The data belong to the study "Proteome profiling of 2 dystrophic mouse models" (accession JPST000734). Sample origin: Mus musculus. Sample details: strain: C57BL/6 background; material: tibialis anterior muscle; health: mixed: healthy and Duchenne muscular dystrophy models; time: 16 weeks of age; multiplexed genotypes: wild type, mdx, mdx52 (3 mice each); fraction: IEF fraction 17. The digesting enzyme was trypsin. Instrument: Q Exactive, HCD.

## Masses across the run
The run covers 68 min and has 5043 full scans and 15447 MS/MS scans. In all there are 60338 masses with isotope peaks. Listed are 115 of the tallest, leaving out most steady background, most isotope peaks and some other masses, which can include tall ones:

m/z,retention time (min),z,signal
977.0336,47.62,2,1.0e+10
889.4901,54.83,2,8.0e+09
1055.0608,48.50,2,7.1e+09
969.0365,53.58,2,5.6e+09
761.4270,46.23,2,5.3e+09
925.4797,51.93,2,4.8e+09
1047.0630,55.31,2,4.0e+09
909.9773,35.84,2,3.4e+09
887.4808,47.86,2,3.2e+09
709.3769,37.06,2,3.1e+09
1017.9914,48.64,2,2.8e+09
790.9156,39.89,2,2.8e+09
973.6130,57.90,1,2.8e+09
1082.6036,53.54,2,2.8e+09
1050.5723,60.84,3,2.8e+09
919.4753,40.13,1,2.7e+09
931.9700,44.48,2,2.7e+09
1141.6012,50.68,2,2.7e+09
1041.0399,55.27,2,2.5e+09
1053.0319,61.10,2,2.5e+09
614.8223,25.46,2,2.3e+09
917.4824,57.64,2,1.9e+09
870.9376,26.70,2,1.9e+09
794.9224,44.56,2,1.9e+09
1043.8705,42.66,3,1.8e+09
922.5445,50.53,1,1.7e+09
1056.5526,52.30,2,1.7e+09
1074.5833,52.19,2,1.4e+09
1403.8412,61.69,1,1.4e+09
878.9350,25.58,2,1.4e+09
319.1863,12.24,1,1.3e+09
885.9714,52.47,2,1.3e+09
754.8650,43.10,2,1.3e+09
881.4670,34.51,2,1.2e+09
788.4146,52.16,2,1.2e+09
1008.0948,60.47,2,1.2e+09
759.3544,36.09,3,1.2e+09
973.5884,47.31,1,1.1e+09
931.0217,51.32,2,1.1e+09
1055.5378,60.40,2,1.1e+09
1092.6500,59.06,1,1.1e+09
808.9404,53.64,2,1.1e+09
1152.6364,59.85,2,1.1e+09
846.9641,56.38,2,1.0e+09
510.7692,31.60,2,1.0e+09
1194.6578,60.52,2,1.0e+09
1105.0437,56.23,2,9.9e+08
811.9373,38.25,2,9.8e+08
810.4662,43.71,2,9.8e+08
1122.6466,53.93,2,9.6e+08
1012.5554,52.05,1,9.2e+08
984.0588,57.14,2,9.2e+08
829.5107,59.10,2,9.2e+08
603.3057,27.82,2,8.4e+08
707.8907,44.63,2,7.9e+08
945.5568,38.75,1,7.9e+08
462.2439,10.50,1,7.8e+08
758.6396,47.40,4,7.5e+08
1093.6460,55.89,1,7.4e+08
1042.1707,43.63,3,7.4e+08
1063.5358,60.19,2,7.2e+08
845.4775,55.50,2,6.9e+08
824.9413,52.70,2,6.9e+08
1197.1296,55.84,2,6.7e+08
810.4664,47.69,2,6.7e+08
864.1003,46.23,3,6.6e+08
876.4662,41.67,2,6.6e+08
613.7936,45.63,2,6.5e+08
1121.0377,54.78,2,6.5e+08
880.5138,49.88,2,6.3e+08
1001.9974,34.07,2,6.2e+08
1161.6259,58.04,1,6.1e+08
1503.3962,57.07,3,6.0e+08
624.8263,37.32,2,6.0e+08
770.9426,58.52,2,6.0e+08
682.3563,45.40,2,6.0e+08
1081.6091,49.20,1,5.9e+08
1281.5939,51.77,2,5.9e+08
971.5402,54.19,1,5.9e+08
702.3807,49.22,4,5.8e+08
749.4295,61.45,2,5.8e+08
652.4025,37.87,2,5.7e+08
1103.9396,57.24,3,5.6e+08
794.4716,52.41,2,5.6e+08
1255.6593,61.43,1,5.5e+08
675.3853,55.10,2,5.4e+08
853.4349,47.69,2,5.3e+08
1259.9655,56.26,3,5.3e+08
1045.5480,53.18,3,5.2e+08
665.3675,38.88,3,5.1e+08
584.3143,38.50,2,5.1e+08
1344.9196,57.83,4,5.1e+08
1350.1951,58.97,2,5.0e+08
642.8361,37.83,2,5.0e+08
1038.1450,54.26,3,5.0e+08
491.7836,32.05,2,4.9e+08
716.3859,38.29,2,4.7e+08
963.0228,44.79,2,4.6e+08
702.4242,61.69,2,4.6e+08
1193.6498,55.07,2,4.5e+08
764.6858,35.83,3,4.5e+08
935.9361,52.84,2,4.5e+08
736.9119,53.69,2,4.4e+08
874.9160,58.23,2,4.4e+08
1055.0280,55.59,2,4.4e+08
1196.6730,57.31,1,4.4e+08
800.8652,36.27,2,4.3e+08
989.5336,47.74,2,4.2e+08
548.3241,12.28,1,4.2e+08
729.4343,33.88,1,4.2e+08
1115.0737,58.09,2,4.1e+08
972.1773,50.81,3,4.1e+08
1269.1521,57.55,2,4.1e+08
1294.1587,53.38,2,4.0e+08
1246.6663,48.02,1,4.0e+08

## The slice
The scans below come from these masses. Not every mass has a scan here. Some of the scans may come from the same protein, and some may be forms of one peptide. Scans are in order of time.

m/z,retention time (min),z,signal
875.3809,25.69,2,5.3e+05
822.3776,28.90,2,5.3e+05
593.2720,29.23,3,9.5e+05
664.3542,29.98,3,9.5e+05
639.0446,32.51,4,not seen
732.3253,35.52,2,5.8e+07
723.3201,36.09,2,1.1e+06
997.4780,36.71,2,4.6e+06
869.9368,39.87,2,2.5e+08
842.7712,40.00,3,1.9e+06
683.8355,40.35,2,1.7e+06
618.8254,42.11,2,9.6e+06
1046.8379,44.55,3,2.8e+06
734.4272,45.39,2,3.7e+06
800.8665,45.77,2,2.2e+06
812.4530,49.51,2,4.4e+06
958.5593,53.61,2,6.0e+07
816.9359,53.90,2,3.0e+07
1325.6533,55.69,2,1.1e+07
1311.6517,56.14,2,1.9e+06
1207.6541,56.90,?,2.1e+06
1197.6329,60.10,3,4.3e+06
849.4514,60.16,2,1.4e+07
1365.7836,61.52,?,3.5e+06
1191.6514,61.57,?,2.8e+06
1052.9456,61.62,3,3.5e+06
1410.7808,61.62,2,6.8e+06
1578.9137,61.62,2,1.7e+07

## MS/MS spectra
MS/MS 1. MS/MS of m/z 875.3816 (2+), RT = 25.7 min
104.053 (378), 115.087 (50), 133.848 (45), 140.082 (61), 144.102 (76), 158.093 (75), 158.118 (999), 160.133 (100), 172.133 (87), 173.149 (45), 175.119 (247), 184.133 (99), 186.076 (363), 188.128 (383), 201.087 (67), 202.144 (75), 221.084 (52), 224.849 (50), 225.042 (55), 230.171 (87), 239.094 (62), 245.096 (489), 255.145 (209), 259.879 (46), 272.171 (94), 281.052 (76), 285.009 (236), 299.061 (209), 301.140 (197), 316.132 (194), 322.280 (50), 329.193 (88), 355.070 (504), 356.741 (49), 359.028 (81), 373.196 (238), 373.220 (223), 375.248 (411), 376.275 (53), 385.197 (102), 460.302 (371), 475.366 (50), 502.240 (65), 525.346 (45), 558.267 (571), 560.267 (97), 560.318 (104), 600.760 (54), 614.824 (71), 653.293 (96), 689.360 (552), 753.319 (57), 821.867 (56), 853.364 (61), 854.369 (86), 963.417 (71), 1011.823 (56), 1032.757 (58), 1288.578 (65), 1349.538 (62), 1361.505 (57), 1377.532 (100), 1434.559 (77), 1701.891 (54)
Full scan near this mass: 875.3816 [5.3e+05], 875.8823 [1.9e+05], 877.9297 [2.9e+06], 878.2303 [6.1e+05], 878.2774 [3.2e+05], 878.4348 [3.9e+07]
ID: [Acetyl]-AMAEGERTEC[Carbamidomethyl]AETPR
Assignment confidence: near certain
Source protein: Serine/threonine-protein phosphatase 5 (Ppp5c, Q60676)
Peak assignments: 175.119: y1, 272.171: y2, 373.220: y3, 963.417: y8, 560.267: y9^2, 653.293: y11^2, 245.096: b2, 316.132: b3, 1377.532: b12, 158.093: y1-17, 255.145: y2-17, 1349.538: a12, 104.053: M immonium

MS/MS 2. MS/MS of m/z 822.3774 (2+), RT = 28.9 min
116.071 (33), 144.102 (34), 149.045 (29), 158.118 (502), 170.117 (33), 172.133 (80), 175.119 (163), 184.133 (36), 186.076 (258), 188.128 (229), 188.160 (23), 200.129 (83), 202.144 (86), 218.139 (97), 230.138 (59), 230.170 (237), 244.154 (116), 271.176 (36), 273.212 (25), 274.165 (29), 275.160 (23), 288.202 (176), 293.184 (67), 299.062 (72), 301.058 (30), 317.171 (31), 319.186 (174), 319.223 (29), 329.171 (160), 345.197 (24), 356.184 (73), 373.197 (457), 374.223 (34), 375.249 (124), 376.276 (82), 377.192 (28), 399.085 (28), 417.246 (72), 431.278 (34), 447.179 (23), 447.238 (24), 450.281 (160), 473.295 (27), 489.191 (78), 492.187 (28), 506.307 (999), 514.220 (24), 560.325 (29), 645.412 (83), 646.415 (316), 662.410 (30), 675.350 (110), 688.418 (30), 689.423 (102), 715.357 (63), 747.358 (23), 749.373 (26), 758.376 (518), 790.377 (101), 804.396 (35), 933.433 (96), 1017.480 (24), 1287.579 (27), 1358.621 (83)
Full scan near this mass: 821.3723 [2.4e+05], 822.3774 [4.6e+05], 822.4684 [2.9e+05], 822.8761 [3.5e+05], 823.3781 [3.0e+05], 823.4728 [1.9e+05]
ID: [TMT6plex]-GSVSDEEM[Oxidation]M[Oxidation]ELR
Assignment confidence: very likely
Source protein: Plastin-2 (Lcp1, Q61233)
Peak assignments: 175.119: y1, 288.202: y2, 417.246: y3, 374.223: b2, 473.295: b3, 560.325: b4, 675.350: b5, 804.396: b6, 933.433: b7, 271.176: y2-17, 790.377: precursor-64^2, 230.170: cleaved tag

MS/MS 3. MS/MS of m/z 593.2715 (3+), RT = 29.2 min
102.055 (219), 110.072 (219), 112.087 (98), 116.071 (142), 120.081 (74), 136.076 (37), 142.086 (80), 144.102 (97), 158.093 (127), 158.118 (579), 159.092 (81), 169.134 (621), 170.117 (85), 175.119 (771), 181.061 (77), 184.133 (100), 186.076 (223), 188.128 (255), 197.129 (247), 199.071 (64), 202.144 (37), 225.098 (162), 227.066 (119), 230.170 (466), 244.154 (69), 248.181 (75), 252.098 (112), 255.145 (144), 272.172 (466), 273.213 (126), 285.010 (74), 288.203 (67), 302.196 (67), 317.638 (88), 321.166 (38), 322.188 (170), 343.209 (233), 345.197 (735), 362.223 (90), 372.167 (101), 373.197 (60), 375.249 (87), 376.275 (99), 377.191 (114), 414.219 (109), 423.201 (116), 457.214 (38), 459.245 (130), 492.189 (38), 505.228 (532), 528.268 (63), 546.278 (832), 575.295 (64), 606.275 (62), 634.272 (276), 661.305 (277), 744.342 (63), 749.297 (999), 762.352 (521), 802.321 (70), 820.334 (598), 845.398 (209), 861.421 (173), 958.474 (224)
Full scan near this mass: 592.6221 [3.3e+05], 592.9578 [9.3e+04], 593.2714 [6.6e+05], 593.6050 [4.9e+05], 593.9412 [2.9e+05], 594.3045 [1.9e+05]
ID: [TMT6plex]-DC[Carbamidomethyl]EDAPVTDSHFR
Assignment confidence: near certain
Source protein: Cartilage intermediate layer protein 2 (Cilp2, D3Z7H8)
Peak assignments: 175.119: y1, 322.188: y2, 459.245: y3, 546.278: y4, 661.305: y5, 762.352: y6, 861.421: y7, 958.474: y8, 345.197: b1, 505.228: b2, 634.272: b3, 749.297: b4, 820.334: b5, 158.093: y1-17, 528.268: y4-18, 744.342: y6-18, 802.321: b5-18, 606.275: a3, 169.134: internal PV-28, 197.129: internal PV, 225.098: internal SH, 372.167: internal SHF, 102.055: E immonium, 110.072: H immonium, 112.087: R-17 immonium, 120.081: F immonium, 230.170: cleaved tag

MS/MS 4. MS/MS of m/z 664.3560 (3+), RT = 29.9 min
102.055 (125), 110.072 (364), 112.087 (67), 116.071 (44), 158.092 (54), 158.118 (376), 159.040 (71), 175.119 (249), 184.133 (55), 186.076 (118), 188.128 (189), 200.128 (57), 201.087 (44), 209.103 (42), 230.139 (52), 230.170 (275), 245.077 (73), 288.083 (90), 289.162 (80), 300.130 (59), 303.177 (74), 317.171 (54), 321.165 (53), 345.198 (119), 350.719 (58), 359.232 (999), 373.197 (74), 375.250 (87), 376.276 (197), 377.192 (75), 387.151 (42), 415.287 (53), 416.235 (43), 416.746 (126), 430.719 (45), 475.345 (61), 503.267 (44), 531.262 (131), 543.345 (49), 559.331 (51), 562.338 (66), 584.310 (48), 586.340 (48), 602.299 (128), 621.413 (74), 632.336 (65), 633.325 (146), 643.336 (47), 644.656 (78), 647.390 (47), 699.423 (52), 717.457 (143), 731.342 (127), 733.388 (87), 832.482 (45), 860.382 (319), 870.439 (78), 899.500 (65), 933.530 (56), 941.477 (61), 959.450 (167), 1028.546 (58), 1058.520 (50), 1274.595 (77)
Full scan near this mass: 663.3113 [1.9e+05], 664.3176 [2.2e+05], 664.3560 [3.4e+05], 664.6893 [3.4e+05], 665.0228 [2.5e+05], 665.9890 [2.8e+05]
ID: [TMT6plex]-DGEAEEVVTN[Deamidated]GK[TMT6plex]QR
Assignment confidence: near certain
Source protein: Protein-arginine deiminase type-2 (Padi2, Q08642)
Peak assignments: 175.119: y1, 303.177: y2, 717.457: y4, 359.232: y4^2, 832.482: y5, 416.746: y5^2, 933.530: y6, 345.198: b1, 531.262: b3, 602.299: b4, 731.342: b5, 860.382: b6, 959.450: b7, 1058.520: b8, 1274.595: b10, 158.092: y1-17, 350.719: y4-17^2, 503.267: a3, 201.087: internal EA, 387.151: internal GEAE, 415.287: internal GK[TMT6plex], 543.345: internal GK[TMT6plex]Q, 102.055: E immonium, 112.087: R-17 immonium, 230.170: cleaved tag

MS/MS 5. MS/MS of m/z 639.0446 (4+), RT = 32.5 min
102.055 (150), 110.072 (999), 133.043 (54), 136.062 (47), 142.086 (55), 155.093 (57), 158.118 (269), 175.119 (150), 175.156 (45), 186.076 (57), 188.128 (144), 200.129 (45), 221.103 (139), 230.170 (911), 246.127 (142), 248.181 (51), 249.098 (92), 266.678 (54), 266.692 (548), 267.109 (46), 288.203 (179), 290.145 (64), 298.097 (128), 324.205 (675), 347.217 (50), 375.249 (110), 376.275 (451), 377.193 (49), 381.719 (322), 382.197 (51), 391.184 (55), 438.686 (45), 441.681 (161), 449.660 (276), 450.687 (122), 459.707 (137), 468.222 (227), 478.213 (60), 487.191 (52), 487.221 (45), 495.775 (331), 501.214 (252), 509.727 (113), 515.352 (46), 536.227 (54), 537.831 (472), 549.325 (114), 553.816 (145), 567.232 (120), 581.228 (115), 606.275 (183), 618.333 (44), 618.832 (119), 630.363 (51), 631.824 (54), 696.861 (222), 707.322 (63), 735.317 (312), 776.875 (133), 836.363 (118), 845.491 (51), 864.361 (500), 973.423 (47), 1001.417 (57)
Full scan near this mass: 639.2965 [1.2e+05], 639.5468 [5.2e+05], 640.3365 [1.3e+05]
ID: [TMT6plex]-C[Carbamidomethyl]SQ[Deamidated]EEHC[Carbamidomethyl]LSSDLDDDRK[TMT6plex]
Assignment confidence: very likely
Source protein: LIM and cysteine-rich domains protein 1 (Lmcd1, Q8VEE1)
Peak assignments: 376.275: y1, 266.692: y2^2, 324.205: y3^2, 381.719: y4^2, 495.775: y6^2, 696.861: y10^2, 776.875: y11^2, 606.275: b3, 735.317: b4, 864.361: b5, 1001.417: b6, 501.214: b6^2, 581.228: b7^2, 515.352: y2-17, 707.322: a4, 836.363: a5, 973.423: a6, 249.098: internal EH-18, 267.109: internal EH, 298.097: internal HC[Carbamidomethyl], 102.055: E immonium, 110.072: H immonium, 133.043: C(cam) immonium, 230.170: cleaved tag

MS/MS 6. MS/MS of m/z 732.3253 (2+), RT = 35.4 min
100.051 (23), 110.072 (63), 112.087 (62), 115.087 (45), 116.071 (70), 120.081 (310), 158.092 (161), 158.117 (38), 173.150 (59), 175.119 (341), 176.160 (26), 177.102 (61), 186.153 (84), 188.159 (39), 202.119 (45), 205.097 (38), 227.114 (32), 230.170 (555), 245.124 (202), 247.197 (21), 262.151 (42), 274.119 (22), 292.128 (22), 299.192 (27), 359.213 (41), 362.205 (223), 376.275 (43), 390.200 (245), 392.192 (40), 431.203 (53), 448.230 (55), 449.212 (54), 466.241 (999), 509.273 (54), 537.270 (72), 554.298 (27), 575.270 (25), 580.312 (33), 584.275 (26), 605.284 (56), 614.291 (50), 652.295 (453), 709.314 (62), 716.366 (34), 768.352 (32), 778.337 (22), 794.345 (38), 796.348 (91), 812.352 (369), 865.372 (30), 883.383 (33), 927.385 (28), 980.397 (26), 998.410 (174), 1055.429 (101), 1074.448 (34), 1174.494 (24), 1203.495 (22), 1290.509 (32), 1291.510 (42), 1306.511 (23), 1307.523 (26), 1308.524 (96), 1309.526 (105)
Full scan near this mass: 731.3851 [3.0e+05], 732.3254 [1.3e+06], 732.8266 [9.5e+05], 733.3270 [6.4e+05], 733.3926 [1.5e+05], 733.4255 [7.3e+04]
ID: [TMT6plex]-C[Carbamidomethyl]FDGSSDGFSR
Assignment confidence: near certain
Source protein: Cartilage intermediate layer protein 2 (Cilp2, D3Z7H8)
Peak assignments: 175.119: y1, 262.151: y2, 466.241: y4, 812.352: y8, 927.385: y9, 1074.448: y10, 390.200: b1, 537.270: b2, 652.295: b3, 709.314: b4, 796.348: b5, 883.383: b6, 998.410: b7, 1055.429: b8, 158.092: y1-17, 245.124: y2-17, 392.192: y3-17, 448.230: y4-18, 449.212: y4-17, 794.345: y8-18, 778.337: b5-18, 865.372: b6-18, 980.397: b7-18, 362.205: a1, 509.273: a2, 768.352: a5, 177.102: internal GF-28, 205.097: internal GF, 274.119: internal GFS-18, 292.128: internal GFS, 112.087: R-17 immonium, 120.081: F immonium, 230.170: cleaved tag

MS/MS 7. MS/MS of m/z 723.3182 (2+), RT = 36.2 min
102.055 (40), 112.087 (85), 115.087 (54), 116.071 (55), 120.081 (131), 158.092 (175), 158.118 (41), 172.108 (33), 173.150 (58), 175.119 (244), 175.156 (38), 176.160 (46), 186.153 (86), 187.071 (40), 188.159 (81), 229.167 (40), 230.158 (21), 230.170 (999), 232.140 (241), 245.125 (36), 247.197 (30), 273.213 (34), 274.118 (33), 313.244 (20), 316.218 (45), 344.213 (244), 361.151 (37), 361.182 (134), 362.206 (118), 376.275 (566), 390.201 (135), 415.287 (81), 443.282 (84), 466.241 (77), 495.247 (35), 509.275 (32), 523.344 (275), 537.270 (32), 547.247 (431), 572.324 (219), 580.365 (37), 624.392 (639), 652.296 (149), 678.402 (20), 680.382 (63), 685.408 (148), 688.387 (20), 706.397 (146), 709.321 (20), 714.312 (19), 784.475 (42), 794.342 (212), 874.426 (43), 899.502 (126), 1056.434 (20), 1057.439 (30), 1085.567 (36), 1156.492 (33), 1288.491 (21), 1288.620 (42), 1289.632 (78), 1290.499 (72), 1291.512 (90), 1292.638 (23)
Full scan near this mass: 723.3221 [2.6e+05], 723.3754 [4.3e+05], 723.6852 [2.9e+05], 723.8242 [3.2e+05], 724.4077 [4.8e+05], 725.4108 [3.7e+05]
Against scan 6, this peptide measures about 18.01 Da lighter. Recurring here: scan 6's b1, b2, b3, b4, y1 and y4. Moved by the same mass: scan 6's y8 to 794.342, y10 to 1056.434.
ID: [TMT6plex]-C[Carbamidomethyl]FDGSSD[Dehydrated]GFSR
Assignment confidence: toss-up
Close rivals: [TMT6plex]-C[Carbamidomethyl]FDGS[Dehydrated]SDGFSR [long shot]; [TMT6plex]-C[Carbamidomethyl]FDGSS[Dehydrated]DGFSR [long shot]
The site of the modification is ambiguous.
Source protein: Cartilage intermediate layer protein 2 (Cilp2, D3Z7H8)
Peak assignments for the leading candidate: 175.119: y1, 466.241: y4, 794.342: y8, 1056.434: y10, 390.201: b1, 537.270: b2, 652.296: b3, 709.321: b4, 158.092: y1-17, 245.125: y2-17, 362.206: a1, 509.275: a2, 714.312: precursor-18^2, 112.087: R-17 immonium, 120.081: F immonium, 230.170: cleaved tag

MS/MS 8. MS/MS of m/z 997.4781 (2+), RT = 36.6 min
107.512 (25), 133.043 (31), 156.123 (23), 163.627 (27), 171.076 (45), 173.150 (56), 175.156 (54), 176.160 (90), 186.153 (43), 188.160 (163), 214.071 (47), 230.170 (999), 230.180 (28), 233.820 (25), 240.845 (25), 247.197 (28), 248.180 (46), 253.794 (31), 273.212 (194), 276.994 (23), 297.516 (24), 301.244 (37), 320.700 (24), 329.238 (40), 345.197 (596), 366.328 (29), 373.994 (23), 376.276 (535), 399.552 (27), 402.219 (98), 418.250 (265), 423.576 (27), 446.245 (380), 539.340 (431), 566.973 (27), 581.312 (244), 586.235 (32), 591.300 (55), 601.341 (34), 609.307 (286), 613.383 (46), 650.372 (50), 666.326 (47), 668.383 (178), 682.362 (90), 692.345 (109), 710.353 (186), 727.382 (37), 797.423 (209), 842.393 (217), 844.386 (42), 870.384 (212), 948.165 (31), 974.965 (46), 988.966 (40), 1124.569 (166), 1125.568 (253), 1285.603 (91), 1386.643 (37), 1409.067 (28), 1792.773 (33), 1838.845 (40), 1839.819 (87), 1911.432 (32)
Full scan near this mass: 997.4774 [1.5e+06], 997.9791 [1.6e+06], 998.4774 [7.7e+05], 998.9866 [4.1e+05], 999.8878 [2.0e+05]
ID: [TMT6plex]-DTYTC[Carbamidomethyl]PTEEEYK[TMT6plex]
Assignment confidence: near certain
Source protein: Geranylgeranyl pyrophosphate synthase (Ggps1, Q9WTN0)
Peak assignments: 376.276: y1, 539.340: y2, 668.383: y3, 797.423: y4, 1124.569: y7, 345.197: b1, 446.245: b2, 609.307: b3, 710.353: b4, 870.384: b5, 650.372: y3-18, 591.300: b3-18, 692.345: b4-18, 418.250: a2, 581.312: a3, 682.362: a4, 842.393: a5, 988.966: precursor-17^2, 586.235: internal PTEEE, 133.043: C(cam) immonium, 230.170: cleaved tag

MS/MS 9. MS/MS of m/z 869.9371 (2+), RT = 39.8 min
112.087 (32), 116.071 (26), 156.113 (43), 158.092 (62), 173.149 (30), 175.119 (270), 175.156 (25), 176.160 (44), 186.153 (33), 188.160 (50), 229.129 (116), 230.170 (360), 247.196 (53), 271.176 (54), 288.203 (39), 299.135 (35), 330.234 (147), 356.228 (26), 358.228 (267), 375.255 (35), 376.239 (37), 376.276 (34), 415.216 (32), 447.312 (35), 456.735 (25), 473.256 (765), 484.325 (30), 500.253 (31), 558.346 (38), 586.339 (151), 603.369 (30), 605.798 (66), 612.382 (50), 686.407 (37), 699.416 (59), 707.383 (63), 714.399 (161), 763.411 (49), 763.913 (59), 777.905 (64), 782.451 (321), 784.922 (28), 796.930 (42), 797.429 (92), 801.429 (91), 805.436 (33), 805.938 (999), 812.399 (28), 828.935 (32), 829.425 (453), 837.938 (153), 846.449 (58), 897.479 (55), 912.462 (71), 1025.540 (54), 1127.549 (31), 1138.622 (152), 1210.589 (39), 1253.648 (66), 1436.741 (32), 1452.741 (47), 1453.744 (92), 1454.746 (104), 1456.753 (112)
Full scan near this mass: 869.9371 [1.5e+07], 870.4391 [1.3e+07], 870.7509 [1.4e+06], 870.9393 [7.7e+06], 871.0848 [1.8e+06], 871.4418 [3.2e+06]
ID: [TMT6plex]-QDLQDM[Oxidation]SQM[Oxidation]ILR
Assignment confidence: near certain
Source protein: Protein-arginine deiminase type-2 (Padi2, Q08642)
Peak assignments: 175.119: y1, 288.203: y2, 763.411: y6, 358.228: b1, 473.256: b2, 586.339: b3, 714.399: b4, 829.425: b5, 158.092: y1-17, 271.176: y2-17, 484.325: y4-64, 612.382: y5-64, 699.416: y6-64, 846.449: y7-64, 812.399: b5-17, 912.462: b6-64, 1127.549: b8-64, 330.234: a1, 558.346: a3, 686.407: a4, 801.429: a5, 837.938: precursor-64^2, 112.087: R-17 immonium, 230.170: cleaved tag

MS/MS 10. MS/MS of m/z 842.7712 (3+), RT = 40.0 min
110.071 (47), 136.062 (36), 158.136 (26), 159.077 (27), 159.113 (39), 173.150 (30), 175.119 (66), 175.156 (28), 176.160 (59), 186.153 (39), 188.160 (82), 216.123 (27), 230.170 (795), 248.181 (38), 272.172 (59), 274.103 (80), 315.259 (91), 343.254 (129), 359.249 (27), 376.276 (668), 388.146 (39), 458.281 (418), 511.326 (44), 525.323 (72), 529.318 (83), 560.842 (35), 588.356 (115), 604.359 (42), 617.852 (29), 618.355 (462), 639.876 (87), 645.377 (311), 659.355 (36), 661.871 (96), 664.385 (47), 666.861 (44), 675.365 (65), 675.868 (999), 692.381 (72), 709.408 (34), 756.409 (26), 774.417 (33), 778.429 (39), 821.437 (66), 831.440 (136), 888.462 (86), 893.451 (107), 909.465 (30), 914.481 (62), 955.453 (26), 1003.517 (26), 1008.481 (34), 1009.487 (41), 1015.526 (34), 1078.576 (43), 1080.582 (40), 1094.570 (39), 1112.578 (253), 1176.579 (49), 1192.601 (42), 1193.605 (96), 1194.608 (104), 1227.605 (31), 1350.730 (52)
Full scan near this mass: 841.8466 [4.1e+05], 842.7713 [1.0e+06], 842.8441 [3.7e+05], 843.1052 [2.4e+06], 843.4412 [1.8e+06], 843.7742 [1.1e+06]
ID: [TMT6plex]-LDAYK[TMT6plex]ADDPTM[Oxidation]GEGPDK[TMT6plex]
Assignment confidence: near certain
Source protein: Syntaxin-binding protein 1 (Stxbp1, O08599)
Peak assignments: 376.276: y1, 588.356: y3, 645.377: y4, 774.417: y5, 831.440: y6, 1176.579: y9, 343.254: b1, 458.281: b2, 529.318: b3, 692.381: b4, 525.323: b5^2, 560.842: b6^2, 618.355: b7^2, 1350.730: b8, 675.868: b8^2, 359.249: y1-17, 756.409: y5-18, 914.481: y7-64, 1015.526: y8-64, 1112.578: y9-64, 1227.605: y10-64, 666.861: b8-18^2, 315.259: a1, 664.385: a4, 821.437: precursor-64^3, 659.355: internal K[TMT6plex]ADD, 230.170: cleaved tag

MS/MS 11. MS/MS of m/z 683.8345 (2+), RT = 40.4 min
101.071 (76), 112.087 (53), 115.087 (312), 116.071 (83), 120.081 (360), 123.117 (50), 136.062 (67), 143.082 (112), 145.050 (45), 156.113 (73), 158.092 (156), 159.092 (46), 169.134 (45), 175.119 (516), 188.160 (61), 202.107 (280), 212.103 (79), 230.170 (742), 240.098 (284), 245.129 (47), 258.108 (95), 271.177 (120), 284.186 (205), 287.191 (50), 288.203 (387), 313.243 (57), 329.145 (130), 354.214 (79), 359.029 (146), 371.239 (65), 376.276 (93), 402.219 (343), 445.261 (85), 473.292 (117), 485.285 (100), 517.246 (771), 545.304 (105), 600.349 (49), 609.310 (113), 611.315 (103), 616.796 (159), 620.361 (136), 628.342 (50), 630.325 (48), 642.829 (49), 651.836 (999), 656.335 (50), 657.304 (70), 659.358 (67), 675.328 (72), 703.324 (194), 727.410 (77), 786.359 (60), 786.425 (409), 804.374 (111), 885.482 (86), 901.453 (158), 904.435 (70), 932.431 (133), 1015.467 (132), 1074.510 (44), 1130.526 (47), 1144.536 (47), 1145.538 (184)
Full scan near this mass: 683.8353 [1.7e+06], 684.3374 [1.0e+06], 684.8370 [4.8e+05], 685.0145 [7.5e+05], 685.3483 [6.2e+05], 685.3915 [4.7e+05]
ID: [TMT6plex]-GDDWTQM[Oxidation]LR
Assignment confidence: near certain
Source protein: Threonine synthase-like 2 (Thnsl2, Q80W22)
Peak assignments: 175.119: y1, 288.203: y2, 287.191: b1, 402.219: b2, 517.246: b3, 703.324: b4, 804.374: b5, 932.431: b6, 158.092: y1-17, 271.177: y2-17, 371.239: y3-64, 600.349: y5-64, 786.425: y6-64, 901.453: y7-64, 786.359: b5-18, 1015.467: b7-64, 904.435: a6, 651.836: precursor-64^2, 675.328: precursor-17^2, 101.071: Q immonium, 112.087: R-17 immonium, 159.092: W immonium, 230.170: cleaved tag

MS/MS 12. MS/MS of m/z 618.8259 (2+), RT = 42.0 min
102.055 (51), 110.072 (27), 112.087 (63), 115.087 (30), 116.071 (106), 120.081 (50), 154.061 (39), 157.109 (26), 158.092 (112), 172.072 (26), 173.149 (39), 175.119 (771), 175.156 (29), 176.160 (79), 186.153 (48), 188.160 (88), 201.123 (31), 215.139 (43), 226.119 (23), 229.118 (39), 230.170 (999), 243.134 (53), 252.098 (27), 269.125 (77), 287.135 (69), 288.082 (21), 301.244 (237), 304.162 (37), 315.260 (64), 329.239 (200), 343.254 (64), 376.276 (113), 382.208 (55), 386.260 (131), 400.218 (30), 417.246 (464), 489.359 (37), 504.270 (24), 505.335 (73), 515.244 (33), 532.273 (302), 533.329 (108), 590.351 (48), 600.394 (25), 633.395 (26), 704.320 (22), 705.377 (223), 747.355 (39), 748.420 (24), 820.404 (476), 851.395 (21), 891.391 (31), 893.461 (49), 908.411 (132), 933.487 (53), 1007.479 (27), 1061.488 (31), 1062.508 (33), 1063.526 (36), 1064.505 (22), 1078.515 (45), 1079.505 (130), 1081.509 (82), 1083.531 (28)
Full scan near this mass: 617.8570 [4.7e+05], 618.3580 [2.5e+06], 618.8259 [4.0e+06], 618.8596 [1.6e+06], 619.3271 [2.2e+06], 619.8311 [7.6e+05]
ID: [TMT6plex]-VGFGN[Deamidated]DLER
Assignment confidence: near certain
Source protein: Myomesin-3 (Myom3, A2ABU4)
Peak assignments: 175.119: y1, 304.162: y2, 417.246: y3, 532.273: y4, 704.320: y6, 851.395: y7, 908.411: y8, 329.239: b1, 386.260: b2, 533.329: b3, 590.351: b4, 705.377: b5, 820.404: b6, 933.487: b7, 157.109: y1-18, 158.092: y1-17, 287.135: y2-17, 400.218: y3-17, 515.244: y4-17, 891.391: y8-17, 301.244: a1, 505.335: a3, 201.123: internal DL-28, 215.139: internal LE-28, 229.118: internal DL, 243.134: internal LE, 288.082: internal GN[Deamidated]D, 102.055: E immonium, 112.087: R-17 immonium, 120.081: F immonium, 230.170: cleaved tag

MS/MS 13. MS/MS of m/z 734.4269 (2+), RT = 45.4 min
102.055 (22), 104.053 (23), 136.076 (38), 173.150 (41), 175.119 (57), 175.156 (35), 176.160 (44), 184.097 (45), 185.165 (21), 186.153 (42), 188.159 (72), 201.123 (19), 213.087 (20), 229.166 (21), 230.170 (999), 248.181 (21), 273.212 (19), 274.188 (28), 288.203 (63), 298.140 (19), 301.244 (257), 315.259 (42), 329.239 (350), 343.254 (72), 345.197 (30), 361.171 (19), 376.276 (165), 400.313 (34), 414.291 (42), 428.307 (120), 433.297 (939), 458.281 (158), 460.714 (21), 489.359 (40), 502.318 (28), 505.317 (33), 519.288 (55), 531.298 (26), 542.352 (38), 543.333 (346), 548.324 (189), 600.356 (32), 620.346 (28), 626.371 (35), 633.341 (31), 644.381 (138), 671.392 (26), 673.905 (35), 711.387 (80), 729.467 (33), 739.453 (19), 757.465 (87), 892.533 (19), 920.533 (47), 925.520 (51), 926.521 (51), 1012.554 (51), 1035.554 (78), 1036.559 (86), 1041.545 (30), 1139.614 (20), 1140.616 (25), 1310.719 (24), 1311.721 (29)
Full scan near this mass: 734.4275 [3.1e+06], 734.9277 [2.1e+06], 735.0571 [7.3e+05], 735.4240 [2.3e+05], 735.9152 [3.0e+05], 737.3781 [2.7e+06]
ID: [TMT6plex]-VVDTLYDGK[TMT6plex]
Assignment confidence: near certain
Source protein: Tight junction protein 2 (Tjp2, Q9Z0U1)
Peak assignments: 376.276: y1, 433.297: y2, 548.324: y3, 711.387: y4, 925.520: y6, 1139.614: y8, 329.239: b1, 428.307: b2, 543.333: b3, 644.381: b4, 757.465: b5, 920.533: b6, 1035.554: b7, 531.298: y3-17, 626.371: b4-18, 739.453: b5-18, 301.244: a1, 400.313: a2, 729.467: a5, 892.533: a6, 136.076: Y immonium, 230.170: cleaved tag, 926.521: y6+i, 1036.559: b7+i, 1140.616: y8+i

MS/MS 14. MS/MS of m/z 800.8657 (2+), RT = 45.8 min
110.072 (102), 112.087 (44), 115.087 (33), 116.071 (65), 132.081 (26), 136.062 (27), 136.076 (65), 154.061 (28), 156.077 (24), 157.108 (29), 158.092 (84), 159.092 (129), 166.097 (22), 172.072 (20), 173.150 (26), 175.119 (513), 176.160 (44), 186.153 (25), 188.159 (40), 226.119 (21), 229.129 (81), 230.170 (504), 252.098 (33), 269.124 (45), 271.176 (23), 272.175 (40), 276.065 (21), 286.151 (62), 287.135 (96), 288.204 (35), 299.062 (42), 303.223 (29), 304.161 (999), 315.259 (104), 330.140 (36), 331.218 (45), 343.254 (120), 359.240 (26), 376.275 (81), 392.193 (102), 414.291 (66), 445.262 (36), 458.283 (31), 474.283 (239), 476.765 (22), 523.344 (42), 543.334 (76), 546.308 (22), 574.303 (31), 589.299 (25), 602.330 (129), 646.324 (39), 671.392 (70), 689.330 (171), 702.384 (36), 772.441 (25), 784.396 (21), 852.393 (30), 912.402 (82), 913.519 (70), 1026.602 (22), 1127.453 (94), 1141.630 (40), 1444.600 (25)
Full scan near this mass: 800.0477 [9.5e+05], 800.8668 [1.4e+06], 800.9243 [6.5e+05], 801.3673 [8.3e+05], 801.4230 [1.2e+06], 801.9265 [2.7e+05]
ID: [TMT6plex]-TNEDYC[Carbamidomethyl]DWIR
Assignment confidence: near certain
Source protein: Ubiquitin thioesterase OTU1 (Yod1, Q8CB27)
Peak assignments: 175.119: y1, 288.204: y2, 474.283: y3, 912.402: y6, 331.218: b1, 445.262: b2, 574.303: b3, 689.330: b4, 852.393: b5, 1127.453: b7, 157.108: y1-18, 158.092: y1-17, 271.176: y2-17, 303.223: a1, 546.308: a3, 112.087: R-17 immonium, 136.076: Y immonium, 159.092: W immonium, 230.170: cleaved tag

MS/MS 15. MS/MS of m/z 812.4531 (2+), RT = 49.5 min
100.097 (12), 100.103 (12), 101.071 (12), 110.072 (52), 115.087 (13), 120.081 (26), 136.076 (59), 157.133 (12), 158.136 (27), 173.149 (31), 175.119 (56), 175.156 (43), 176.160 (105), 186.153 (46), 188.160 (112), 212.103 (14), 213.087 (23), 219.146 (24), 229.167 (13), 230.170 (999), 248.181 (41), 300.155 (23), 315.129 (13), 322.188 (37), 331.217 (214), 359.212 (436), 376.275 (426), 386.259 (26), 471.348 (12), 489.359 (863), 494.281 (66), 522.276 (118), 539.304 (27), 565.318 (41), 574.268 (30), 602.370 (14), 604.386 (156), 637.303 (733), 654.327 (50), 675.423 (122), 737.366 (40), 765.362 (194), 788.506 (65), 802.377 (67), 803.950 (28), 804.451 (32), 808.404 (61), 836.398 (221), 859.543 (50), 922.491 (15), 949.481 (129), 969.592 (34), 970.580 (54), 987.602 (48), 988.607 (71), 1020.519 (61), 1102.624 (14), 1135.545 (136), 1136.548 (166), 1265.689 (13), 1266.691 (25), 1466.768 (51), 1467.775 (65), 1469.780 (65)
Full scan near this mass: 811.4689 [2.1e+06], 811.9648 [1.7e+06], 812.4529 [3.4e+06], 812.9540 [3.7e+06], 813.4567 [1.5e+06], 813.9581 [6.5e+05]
ID: [TMT6plex]-EYDQALADLK[TMT6plex]
Assignment confidence: near certain
Source protein: Peptidyl-prolyl cis-trans isomerase D (Ppid, Q9CR16)
Peak assignments: 376.275: y1, 489.359: y2, 604.386: y3, 675.423: y4, 788.506: y5, 859.543: y6, 987.602: y7, 1102.624: y8, 1265.689: y9, 359.212: b1, 522.276: b2, 637.303: b3, 765.362: b4, 836.398: b5, 949.481: b6, 1020.519: b7, 1135.545: b8, 471.348: y2-18, 969.592: y7-18, 970.580: y7-17, 331.217: a1, 494.281: a2, 737.366: a4, 808.404: a5, 300.155: internal LAD, 315.129: internal DQA, 101.071: Q immonium, 136.076: Y immonium, 230.170: cleaved tag, 1136.548: b8+i

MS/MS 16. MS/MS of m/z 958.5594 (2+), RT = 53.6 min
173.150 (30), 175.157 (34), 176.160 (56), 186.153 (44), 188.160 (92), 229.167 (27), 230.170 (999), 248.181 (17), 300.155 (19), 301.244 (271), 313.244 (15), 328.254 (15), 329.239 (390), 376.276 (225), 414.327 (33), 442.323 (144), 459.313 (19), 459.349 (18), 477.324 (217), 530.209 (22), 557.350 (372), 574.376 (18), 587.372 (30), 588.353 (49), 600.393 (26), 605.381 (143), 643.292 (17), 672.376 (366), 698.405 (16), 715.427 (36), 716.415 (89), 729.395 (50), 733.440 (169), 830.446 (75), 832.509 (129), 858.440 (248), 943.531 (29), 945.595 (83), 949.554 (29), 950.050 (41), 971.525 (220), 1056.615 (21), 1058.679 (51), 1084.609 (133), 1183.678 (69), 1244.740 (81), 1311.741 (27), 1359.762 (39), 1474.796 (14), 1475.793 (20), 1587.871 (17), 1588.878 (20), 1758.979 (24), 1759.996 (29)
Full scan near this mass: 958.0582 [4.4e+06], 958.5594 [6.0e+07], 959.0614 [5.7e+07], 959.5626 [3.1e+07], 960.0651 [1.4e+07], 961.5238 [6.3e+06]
ID: [TMT6plex]-VLDDGELLVQQTK[TMT6plex]
Assignment confidence: near certain
Source protein: Vesicle-fusing ATPase (Nsf, P46460)
Peak assignments: 376.276: y1, 477.324: y2, 605.381: y3, 733.440: y4, 832.509: y5, 945.595: y6, 1058.679: y7, 1244.740: y9, 1359.762: y10, 1474.796: y11, 1587.871: y12, 329.239: b1, 442.323: b2, 557.350: b3, 672.376: b4, 729.395: b5, 858.440: b6, 971.525: b7, 1084.609: b8, 1183.678: b9, 1311.741: b10, 459.313: y2-18, 587.372: y3-18, 588.353: y3-17, 715.427: y4-18, 716.415: y4-17, 301.244: a1, 414.327: a2, 830.446: a6, 943.531: a7, 1056.615: a8, 949.554: precursor-18^2, 950.050: precursor-17^2, 300.155: internal GEL, 230.170: cleaved tag, 1475.793: y11+i, 1588.878: y12+i

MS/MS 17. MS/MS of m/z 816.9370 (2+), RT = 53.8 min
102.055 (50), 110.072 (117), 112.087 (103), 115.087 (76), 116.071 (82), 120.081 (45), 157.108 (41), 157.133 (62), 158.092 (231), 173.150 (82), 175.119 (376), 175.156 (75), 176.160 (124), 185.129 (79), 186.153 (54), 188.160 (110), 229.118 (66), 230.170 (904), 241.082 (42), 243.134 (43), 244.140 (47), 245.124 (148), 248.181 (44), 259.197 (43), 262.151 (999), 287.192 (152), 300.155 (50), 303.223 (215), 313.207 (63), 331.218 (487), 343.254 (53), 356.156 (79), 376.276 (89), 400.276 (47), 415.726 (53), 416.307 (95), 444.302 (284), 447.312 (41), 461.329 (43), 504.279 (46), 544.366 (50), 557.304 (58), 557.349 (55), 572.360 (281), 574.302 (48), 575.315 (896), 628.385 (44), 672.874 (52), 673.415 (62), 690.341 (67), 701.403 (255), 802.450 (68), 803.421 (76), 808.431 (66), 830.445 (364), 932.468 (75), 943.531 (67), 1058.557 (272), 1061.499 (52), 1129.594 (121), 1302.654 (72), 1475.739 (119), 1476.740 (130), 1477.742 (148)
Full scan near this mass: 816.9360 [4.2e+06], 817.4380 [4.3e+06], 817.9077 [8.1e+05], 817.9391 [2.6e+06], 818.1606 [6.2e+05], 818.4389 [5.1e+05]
ID: [TMT6plex]-TLQEEIDALESR
Assignment confidence: near certain
Source protein: Prefoldin subunit 4 (Pfdn4, Q3UWL8)
Peak assignments: 175.119: y1, 262.151: y2, 504.279: y4, 575.315: y5, 690.341: y6, 803.421: y7, 932.468: y8, 1302.654: y11, 331.218: b1, 444.302: b2, 572.360: b3, 701.403: b4, 830.445: b5, 943.531: b6, 1058.557: b7, 1129.594: b8, 157.108: y1-18, 158.092: y1-17, 244.140: y2-18, 245.124: y2-17, 557.304: y5-18, 303.223: a1, 416.307: a2, 544.366: a3, 802.450: a5, 157.133: internal AL-28, 185.129: internal AL, 229.118: internal ID, 243.134: internal EI, 300.155: internal IDA, 102.055: E immonium, 112.087: R-17 immonium, 230.170: cleaved tag

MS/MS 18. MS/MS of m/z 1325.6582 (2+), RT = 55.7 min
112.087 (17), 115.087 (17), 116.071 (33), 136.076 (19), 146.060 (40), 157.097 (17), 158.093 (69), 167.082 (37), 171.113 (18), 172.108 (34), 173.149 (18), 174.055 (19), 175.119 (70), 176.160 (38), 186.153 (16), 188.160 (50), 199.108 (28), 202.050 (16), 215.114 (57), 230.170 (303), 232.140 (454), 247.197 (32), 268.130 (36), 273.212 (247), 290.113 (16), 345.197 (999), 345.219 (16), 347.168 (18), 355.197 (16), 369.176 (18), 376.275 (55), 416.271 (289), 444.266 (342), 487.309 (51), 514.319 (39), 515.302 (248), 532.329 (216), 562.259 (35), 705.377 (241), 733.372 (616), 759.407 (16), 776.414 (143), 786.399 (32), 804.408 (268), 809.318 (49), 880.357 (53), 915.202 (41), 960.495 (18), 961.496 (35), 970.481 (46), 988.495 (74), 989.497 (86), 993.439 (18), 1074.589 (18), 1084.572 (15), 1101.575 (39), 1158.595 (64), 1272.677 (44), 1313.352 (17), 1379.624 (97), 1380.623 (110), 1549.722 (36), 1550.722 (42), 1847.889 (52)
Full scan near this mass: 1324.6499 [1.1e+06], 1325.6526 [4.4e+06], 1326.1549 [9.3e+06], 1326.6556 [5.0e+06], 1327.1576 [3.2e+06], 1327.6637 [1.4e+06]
ID: [TMT6plex]-DVAW[Dioxidation]APSIGLPTSTIASC[Carbamidomethyl]SQDGR
Assignment confidence: very likely
Source protein: Protein SEC13 homolog (Sec13, Q9D1M0)
Peak assignments: 175.119: y1, 232.140: y2, 347.168: y3, 562.259: y5, 809.318: y7, 880.357: y8, 993.439: y9, 1379.624: y13, 1549.722: y15, 345.197: b1, 444.266: b2, 515.302: b3, 733.372: b4, 804.408: b5, 988.495: b7, 1101.575: b8, 1158.595: b9, 158.093: y1-17, 215.114: y2-17, 786.399: b5-18, 970.481: b7-18, 416.271: a2, 487.309: a3, 705.377: a4, 776.414: a5, 960.495: a7, 171.113: internal VA, 199.108: internal PT, 290.113: internal AW[Dioxidation], 355.197: internal PSIG, 112.087: R-17 immonium, 230.170: cleaved tag, 989.497: b7+i, 1380.623: y13+i, 1550.722: y15+i

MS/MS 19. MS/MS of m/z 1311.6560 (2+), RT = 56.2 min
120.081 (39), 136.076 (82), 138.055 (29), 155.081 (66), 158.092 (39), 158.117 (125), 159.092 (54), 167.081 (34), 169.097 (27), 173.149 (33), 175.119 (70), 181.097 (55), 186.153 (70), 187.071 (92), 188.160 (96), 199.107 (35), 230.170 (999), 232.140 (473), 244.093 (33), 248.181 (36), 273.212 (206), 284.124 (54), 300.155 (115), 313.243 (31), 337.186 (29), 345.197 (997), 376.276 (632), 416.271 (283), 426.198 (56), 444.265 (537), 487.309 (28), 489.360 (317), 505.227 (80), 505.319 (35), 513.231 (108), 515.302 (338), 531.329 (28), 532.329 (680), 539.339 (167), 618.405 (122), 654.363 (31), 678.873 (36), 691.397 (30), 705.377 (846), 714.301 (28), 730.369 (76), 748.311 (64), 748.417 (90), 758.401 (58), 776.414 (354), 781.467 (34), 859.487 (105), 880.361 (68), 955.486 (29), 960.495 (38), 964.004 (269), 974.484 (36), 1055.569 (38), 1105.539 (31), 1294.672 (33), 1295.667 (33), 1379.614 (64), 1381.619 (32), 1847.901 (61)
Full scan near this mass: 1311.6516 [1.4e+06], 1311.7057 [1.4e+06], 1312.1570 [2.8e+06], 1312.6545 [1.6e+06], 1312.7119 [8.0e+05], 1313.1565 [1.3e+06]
ID: [TMT6plex]-DVAW[Trp->Kynurenin]APSIGLPTSTIASC[Carbamidomethyl]SQDGR
Assignment confidence: toss-up
Source protein: Protein SEC13 homolog (Sec13, Q9D1M0), if the peptide is right
Peak assignments: 175.119: y1, 232.140: y2, 880.361: y8, 1379.614: y13, 345.197: b1, 444.265: b2, 515.302: b3, 705.377: b4, 776.414: b5, 960.495: b7, 158.092: y1-17, 758.401: b5-18, 1055.569: b8-18, 416.271: a2, 487.309: a3, 748.417: a5, 169.097: internal AP, 181.097: internal PT-18, 199.107: internal PT, 244.093: internal QD, 159.092: W immonium, 230.170: cleaved tag

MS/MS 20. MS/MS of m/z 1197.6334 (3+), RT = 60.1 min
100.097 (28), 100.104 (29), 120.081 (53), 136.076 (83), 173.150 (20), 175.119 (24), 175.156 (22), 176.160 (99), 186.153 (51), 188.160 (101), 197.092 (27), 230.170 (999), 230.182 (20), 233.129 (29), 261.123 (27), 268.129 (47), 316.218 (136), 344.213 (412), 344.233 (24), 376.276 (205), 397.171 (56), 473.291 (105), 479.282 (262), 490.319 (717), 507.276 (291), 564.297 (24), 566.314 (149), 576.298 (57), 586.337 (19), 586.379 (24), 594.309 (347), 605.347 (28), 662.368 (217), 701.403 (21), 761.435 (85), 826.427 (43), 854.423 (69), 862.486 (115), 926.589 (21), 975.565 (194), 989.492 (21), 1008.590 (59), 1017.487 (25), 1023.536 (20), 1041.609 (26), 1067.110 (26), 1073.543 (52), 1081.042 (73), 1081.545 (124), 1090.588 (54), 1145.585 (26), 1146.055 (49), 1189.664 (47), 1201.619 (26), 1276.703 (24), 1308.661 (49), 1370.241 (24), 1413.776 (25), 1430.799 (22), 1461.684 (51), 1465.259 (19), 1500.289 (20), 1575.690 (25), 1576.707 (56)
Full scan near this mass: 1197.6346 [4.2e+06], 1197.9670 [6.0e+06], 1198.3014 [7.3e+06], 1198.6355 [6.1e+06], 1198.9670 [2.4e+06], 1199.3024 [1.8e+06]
ID: [TMT6plex]-NYSPYYNTIDDLK[TMT6plex]DQIVDLTVGN[Deamidated]NK[TMT6plex]
Assignment confidence: near certain
Source protein: Keratin, type I cytoskeletal 9 (KRT9, P35527, Homo sapiens) (or a close relative), a common contaminant
Peak assignments: 376.276: y1, 490.319: y2, 605.347: y3, 662.368: y4, 761.435: y5, 862.486: y6, 975.565: y7, 1090.588: y8, 1189.664: y9, 1430.799: y11, 1008.590: y14^2, 344.213: b1, 507.276: b2, 594.309: b3, 854.423: b5, 1017.487: b6, 1023.536: b13^2, 1081.042: b14^2, 1201.619: b16^2, 1308.661: b18^2, 1465.259: b21^2, 473.291: y2-17, 586.337: y9-18^2, 1413.776: y11-17, 576.298: b3-18, 316.218: a1, 479.282: a2, 566.314: a3, 826.427: a5, 989.492: a6, 233.129: internal PY-28, 261.123: internal PY, 586.379: internal DLK[TMT6plex], 701.403: internal DDLK[TMT6plex], 136.076: Y immonium, 230.170: cleaved tag, 1081.545: b14^2+i

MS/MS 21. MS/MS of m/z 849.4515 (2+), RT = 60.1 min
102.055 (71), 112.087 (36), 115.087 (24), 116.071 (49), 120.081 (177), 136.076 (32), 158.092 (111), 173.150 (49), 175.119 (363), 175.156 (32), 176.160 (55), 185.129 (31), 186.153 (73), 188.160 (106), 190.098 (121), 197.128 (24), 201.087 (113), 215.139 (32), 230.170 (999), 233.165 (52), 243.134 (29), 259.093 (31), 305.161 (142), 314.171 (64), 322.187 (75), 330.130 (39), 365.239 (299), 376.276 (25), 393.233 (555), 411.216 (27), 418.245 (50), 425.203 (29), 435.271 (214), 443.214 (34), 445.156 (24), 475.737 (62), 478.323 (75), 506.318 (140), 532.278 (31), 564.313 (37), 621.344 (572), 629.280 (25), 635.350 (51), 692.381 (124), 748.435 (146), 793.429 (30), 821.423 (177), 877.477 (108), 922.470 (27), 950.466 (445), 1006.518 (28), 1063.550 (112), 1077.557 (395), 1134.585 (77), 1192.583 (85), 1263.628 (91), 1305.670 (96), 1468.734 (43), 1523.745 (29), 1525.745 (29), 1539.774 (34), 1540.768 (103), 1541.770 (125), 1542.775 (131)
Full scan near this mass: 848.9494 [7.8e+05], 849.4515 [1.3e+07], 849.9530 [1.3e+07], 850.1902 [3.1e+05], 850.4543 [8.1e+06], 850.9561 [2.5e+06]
ID: [TMT6plex]-YIDAEELAEIFR
Assignment confidence: near certain
Source protein: Troponin C, skeletal muscle (Tnnc2, P20801)
Peak assignments: 175.119: y1, 322.187: y2, 435.271: y3, 564.313: y4, 635.350: y5, 748.435: y6, 877.477: y7, 1006.518: y8, 1077.557: y9, 1192.583: y10, 1305.670: y11, 393.233: b1, 506.318: b2, 621.344: b3, 692.381: b4, 821.423: b5, 950.466: b6, 1063.550: b7, 1134.585: b8, 1263.628: b9, 158.092: y1-17, 305.161: y2-17, 418.245: y3-17, 365.239: a1, 478.323: a2, 793.429: a5, 922.470: a6, 185.129: internal LA, 201.087: internal AE, 215.139: internal EL-28, 243.134: internal EL, 259.093: internal EE, 314.171: internal ELA, 330.130: internal AEE, 443.214: internal AEEL, 445.156: internal DAEE, 102.055: E immonium, 112.087: R-17 immonium, 120.081: F immonium, 136.076: Y immonium, 230.170: cleaved tag

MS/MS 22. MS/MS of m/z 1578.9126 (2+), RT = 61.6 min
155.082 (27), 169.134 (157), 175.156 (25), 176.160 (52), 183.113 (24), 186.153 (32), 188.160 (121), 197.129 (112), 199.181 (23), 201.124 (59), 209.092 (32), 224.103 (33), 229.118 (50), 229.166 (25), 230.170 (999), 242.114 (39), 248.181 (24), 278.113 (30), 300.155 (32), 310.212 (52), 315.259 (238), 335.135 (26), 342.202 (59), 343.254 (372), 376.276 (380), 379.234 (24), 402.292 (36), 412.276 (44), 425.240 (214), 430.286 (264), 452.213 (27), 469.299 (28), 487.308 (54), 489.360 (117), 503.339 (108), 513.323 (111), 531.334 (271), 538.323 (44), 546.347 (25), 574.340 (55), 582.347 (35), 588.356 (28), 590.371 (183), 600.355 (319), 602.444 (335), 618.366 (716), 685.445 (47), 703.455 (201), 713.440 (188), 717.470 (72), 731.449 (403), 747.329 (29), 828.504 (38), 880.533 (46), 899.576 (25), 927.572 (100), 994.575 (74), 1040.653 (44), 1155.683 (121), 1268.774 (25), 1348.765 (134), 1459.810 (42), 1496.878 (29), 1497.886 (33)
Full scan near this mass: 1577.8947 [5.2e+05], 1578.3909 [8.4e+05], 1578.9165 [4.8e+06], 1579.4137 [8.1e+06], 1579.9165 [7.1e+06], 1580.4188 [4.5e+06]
ID: [TMT6plex]-ISTSLPVLDLIDAIQPGSINYDLLK[TMT6plex]
Assignment confidence: near certain
Source protein: Plastin-2 (Lcp1, Q61233)
Peak assignments: 376.276: y1, 489.360: y2, 602.444: y3, 717.470: y4, 880.533: y5, 994.575: y6, 1348.765: y10, 343.254: b1, 430.286: b2, 531.334: b3, 618.366: b4, 731.449: b5, 828.504: b6, 927.572: b7, 1040.653: b8, 1155.683: b9, 1268.774: b10, 1496.878: b12, 1459.810: y11-17, 412.276: b2-18, 513.323: b3-18, 600.355: b4-18, 713.440: b5-18, 315.259: a1, 402.292: a2, 503.339: a3, 590.371: a4, 703.455: a5, 899.576: a7, 155.082: internal PG, 169.134: internal PV-28, 183.113: internal SL-18, 197.129: internal PV, 201.124: internal SL, 224.103: internal PGS-18, 229.118: internal LD, 242.114: internal PGS, 278.113: internal NY, 300.155: internal IDA, 310.212: internal LPV, 342.202: internal LDL, 425.240: internal PVLD, 538.323: internal PVLDL, 230.170: cleaved tag, 1497.886: b12+i

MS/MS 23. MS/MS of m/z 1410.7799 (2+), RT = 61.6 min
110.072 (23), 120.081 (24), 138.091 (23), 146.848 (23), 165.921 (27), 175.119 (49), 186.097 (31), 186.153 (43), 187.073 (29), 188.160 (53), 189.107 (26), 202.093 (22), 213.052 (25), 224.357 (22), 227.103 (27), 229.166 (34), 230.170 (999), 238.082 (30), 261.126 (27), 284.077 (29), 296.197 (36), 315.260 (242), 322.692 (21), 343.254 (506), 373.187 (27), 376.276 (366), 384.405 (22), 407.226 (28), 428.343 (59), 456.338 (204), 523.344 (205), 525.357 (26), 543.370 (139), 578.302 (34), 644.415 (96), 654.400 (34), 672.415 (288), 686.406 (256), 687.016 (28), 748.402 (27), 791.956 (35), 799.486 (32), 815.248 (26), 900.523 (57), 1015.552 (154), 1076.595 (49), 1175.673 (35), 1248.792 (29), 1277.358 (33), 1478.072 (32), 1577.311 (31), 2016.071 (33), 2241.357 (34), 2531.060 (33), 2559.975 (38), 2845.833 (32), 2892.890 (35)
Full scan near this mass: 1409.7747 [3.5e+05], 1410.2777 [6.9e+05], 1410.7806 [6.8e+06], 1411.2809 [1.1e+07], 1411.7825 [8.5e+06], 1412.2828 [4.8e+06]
ID: [TMT6plex]-LISELDDGTLM[Oxidation]VLVNYIYFK[TMT6plex]
Assignment confidence: near certain
Source protein: Serine (or cysteine) peptidase inhibitor, clade A, member 3K (Serpina3k, A0A0R4J0I1)
Peak assignments: 376.276: y1, 523.344: y2, 686.406: y3, 799.486: y4, 1076.595: y6, 1175.673: y7, 343.254: b1, 456.338: b2, 543.370: b3, 672.415: b4, 900.523: b6, 1015.552: b7, 525.357: b3-18, 654.400: b4-18, 315.260: a1, 428.343: a2, 644.415: a4, 261.126: internal LM[Oxidation], 120.081: F immonium, 230.170: cleaved tag

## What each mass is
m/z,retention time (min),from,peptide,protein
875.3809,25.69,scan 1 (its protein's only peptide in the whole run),[Acetyl]-AMAEGERTEC[Carbamidomethyl]AETPR,Ppp5c (rests on one peptide)
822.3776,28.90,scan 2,[TMT6plex]-GSVSDEEM[Oxidation]M[Oxidation]ELR,Lcp1
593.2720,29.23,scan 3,[TMT6plex]-DC[Carbamidomethyl]EDAPVTDSHFR,Cilp2
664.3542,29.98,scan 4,[TMT6plex]-DGEAEEVVTN[Deamidated]GK[TMT6plex]QR,Padi2
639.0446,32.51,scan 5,[TMT6plex]-C[Carbamidomethyl]SQ[Deamidated]EEHC[Carbamidomethyl]LSSDLDDDRK[TMT6plex],Lmcd1
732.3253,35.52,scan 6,[TMT6plex]-C[Carbamidomethyl]FDGSSDGFSR,Cilp2
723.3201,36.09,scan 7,[TMT6plex]-C[Carbamidomethyl]FDGSSD[Dehydrated]GFSR (site uncertain),Cilp2
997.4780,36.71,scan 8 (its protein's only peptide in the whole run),[TMT6plex]-DTYTC[Carbamidomethyl]PTEEEYK[TMT6plex],Ggps1 (rests on one peptide)
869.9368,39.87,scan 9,[TMT6plex]-QDLQDM[Oxidation]SQM[Oxidation]ILR,Padi2
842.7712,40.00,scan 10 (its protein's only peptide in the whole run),[TMT6plex]-LDAYK[TMT6plex]ADDPTM[Oxidation]GEGPDK[TMT6plex],Stxbp1 (rests on one peptide)
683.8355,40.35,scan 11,[TMT6plex]-GDDWTQM[Oxidation]LR,Thnsl2
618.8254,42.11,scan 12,[TMT6plex]-VGFGN[Deamidated]DLER,Myom3
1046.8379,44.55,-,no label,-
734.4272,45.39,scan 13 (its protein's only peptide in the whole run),[TMT6plex]-VVDTLYDGK[TMT6plex],Tjp2 (rests on one peptide)
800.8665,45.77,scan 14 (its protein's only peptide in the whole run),[TMT6plex]-TNEDYC[Carbamidomethyl]DWIR,Yod1 (rests on one peptide)
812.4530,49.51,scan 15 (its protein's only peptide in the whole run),[TMT6plex]-EYDQALADLK[TMT6plex],Ppid (rests on one peptide)
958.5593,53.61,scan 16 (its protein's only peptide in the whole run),[TMT6plex]-VLDDGELLVQQTK[TMT6plex],Nsf (rests on one peptide)
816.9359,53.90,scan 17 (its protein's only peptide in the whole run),[TMT6plex]-TLQEEIDALESR,Pfdn4 (rests on one peptide)
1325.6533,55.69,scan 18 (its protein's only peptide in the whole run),[TMT6plex]-DVAW[Dioxidation]APSIGLPTSTIASC[Carbamidomethyl]SQDGR,Sec13 (rests on one peptide)
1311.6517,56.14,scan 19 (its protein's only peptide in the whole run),[TMT6plex]-DVAW[Trp->Kynurenin]APSIGLPTSTIASC[Carbamidomethyl]SQDGR (only a guess),"Sec13, if the peptide is right (rests on one peptide)"
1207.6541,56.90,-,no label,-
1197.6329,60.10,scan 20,[TMT6plex]-NYSPYYNTIDDLK[TMT6plex]DQIVDLTVGN[Deamidated]NK[TMT6plex],"KRT9 of Homo sapiens (or a close relative), a contaminant"
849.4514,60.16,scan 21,[TMT6plex]-YIDAEELAEIFR,Tnnc2
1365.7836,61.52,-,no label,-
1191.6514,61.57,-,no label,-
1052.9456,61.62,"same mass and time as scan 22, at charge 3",[TMT6plex]-ISTSLPVLDLIDAIQPGSINYDLLK[TMT6plex],Lcp1
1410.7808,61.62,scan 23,[TMT6plex]-LISELDDGTLM[Oxidation]VLVNYIYFK[TMT6plex],Serpina3k
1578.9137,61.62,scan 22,[TMT6plex]-ISTSLPVLDLIDAIQPGSINYDLLK[TMT6plex],Lcp1

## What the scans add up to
- Scans 2 and 22: 2 peptides of Plastin-2 (Lcp1, Q61233). These scans cover residues 4-15 and 546-570 of its 627 residues.
- Scans 3, 6 and 7: 2 peptides of Cartilage intermediate layer protein 2 (Cilp2, D3Z7H8). These scans cover residues 892-904 and 1086-1096 of its 1162 residues.
- Scans 4 and 9: 2 peptides of Protein-arginine deiminase type-2 (Padi2, Q08642). These scans cover residues 63-76 and 184-195 of its 673 residues.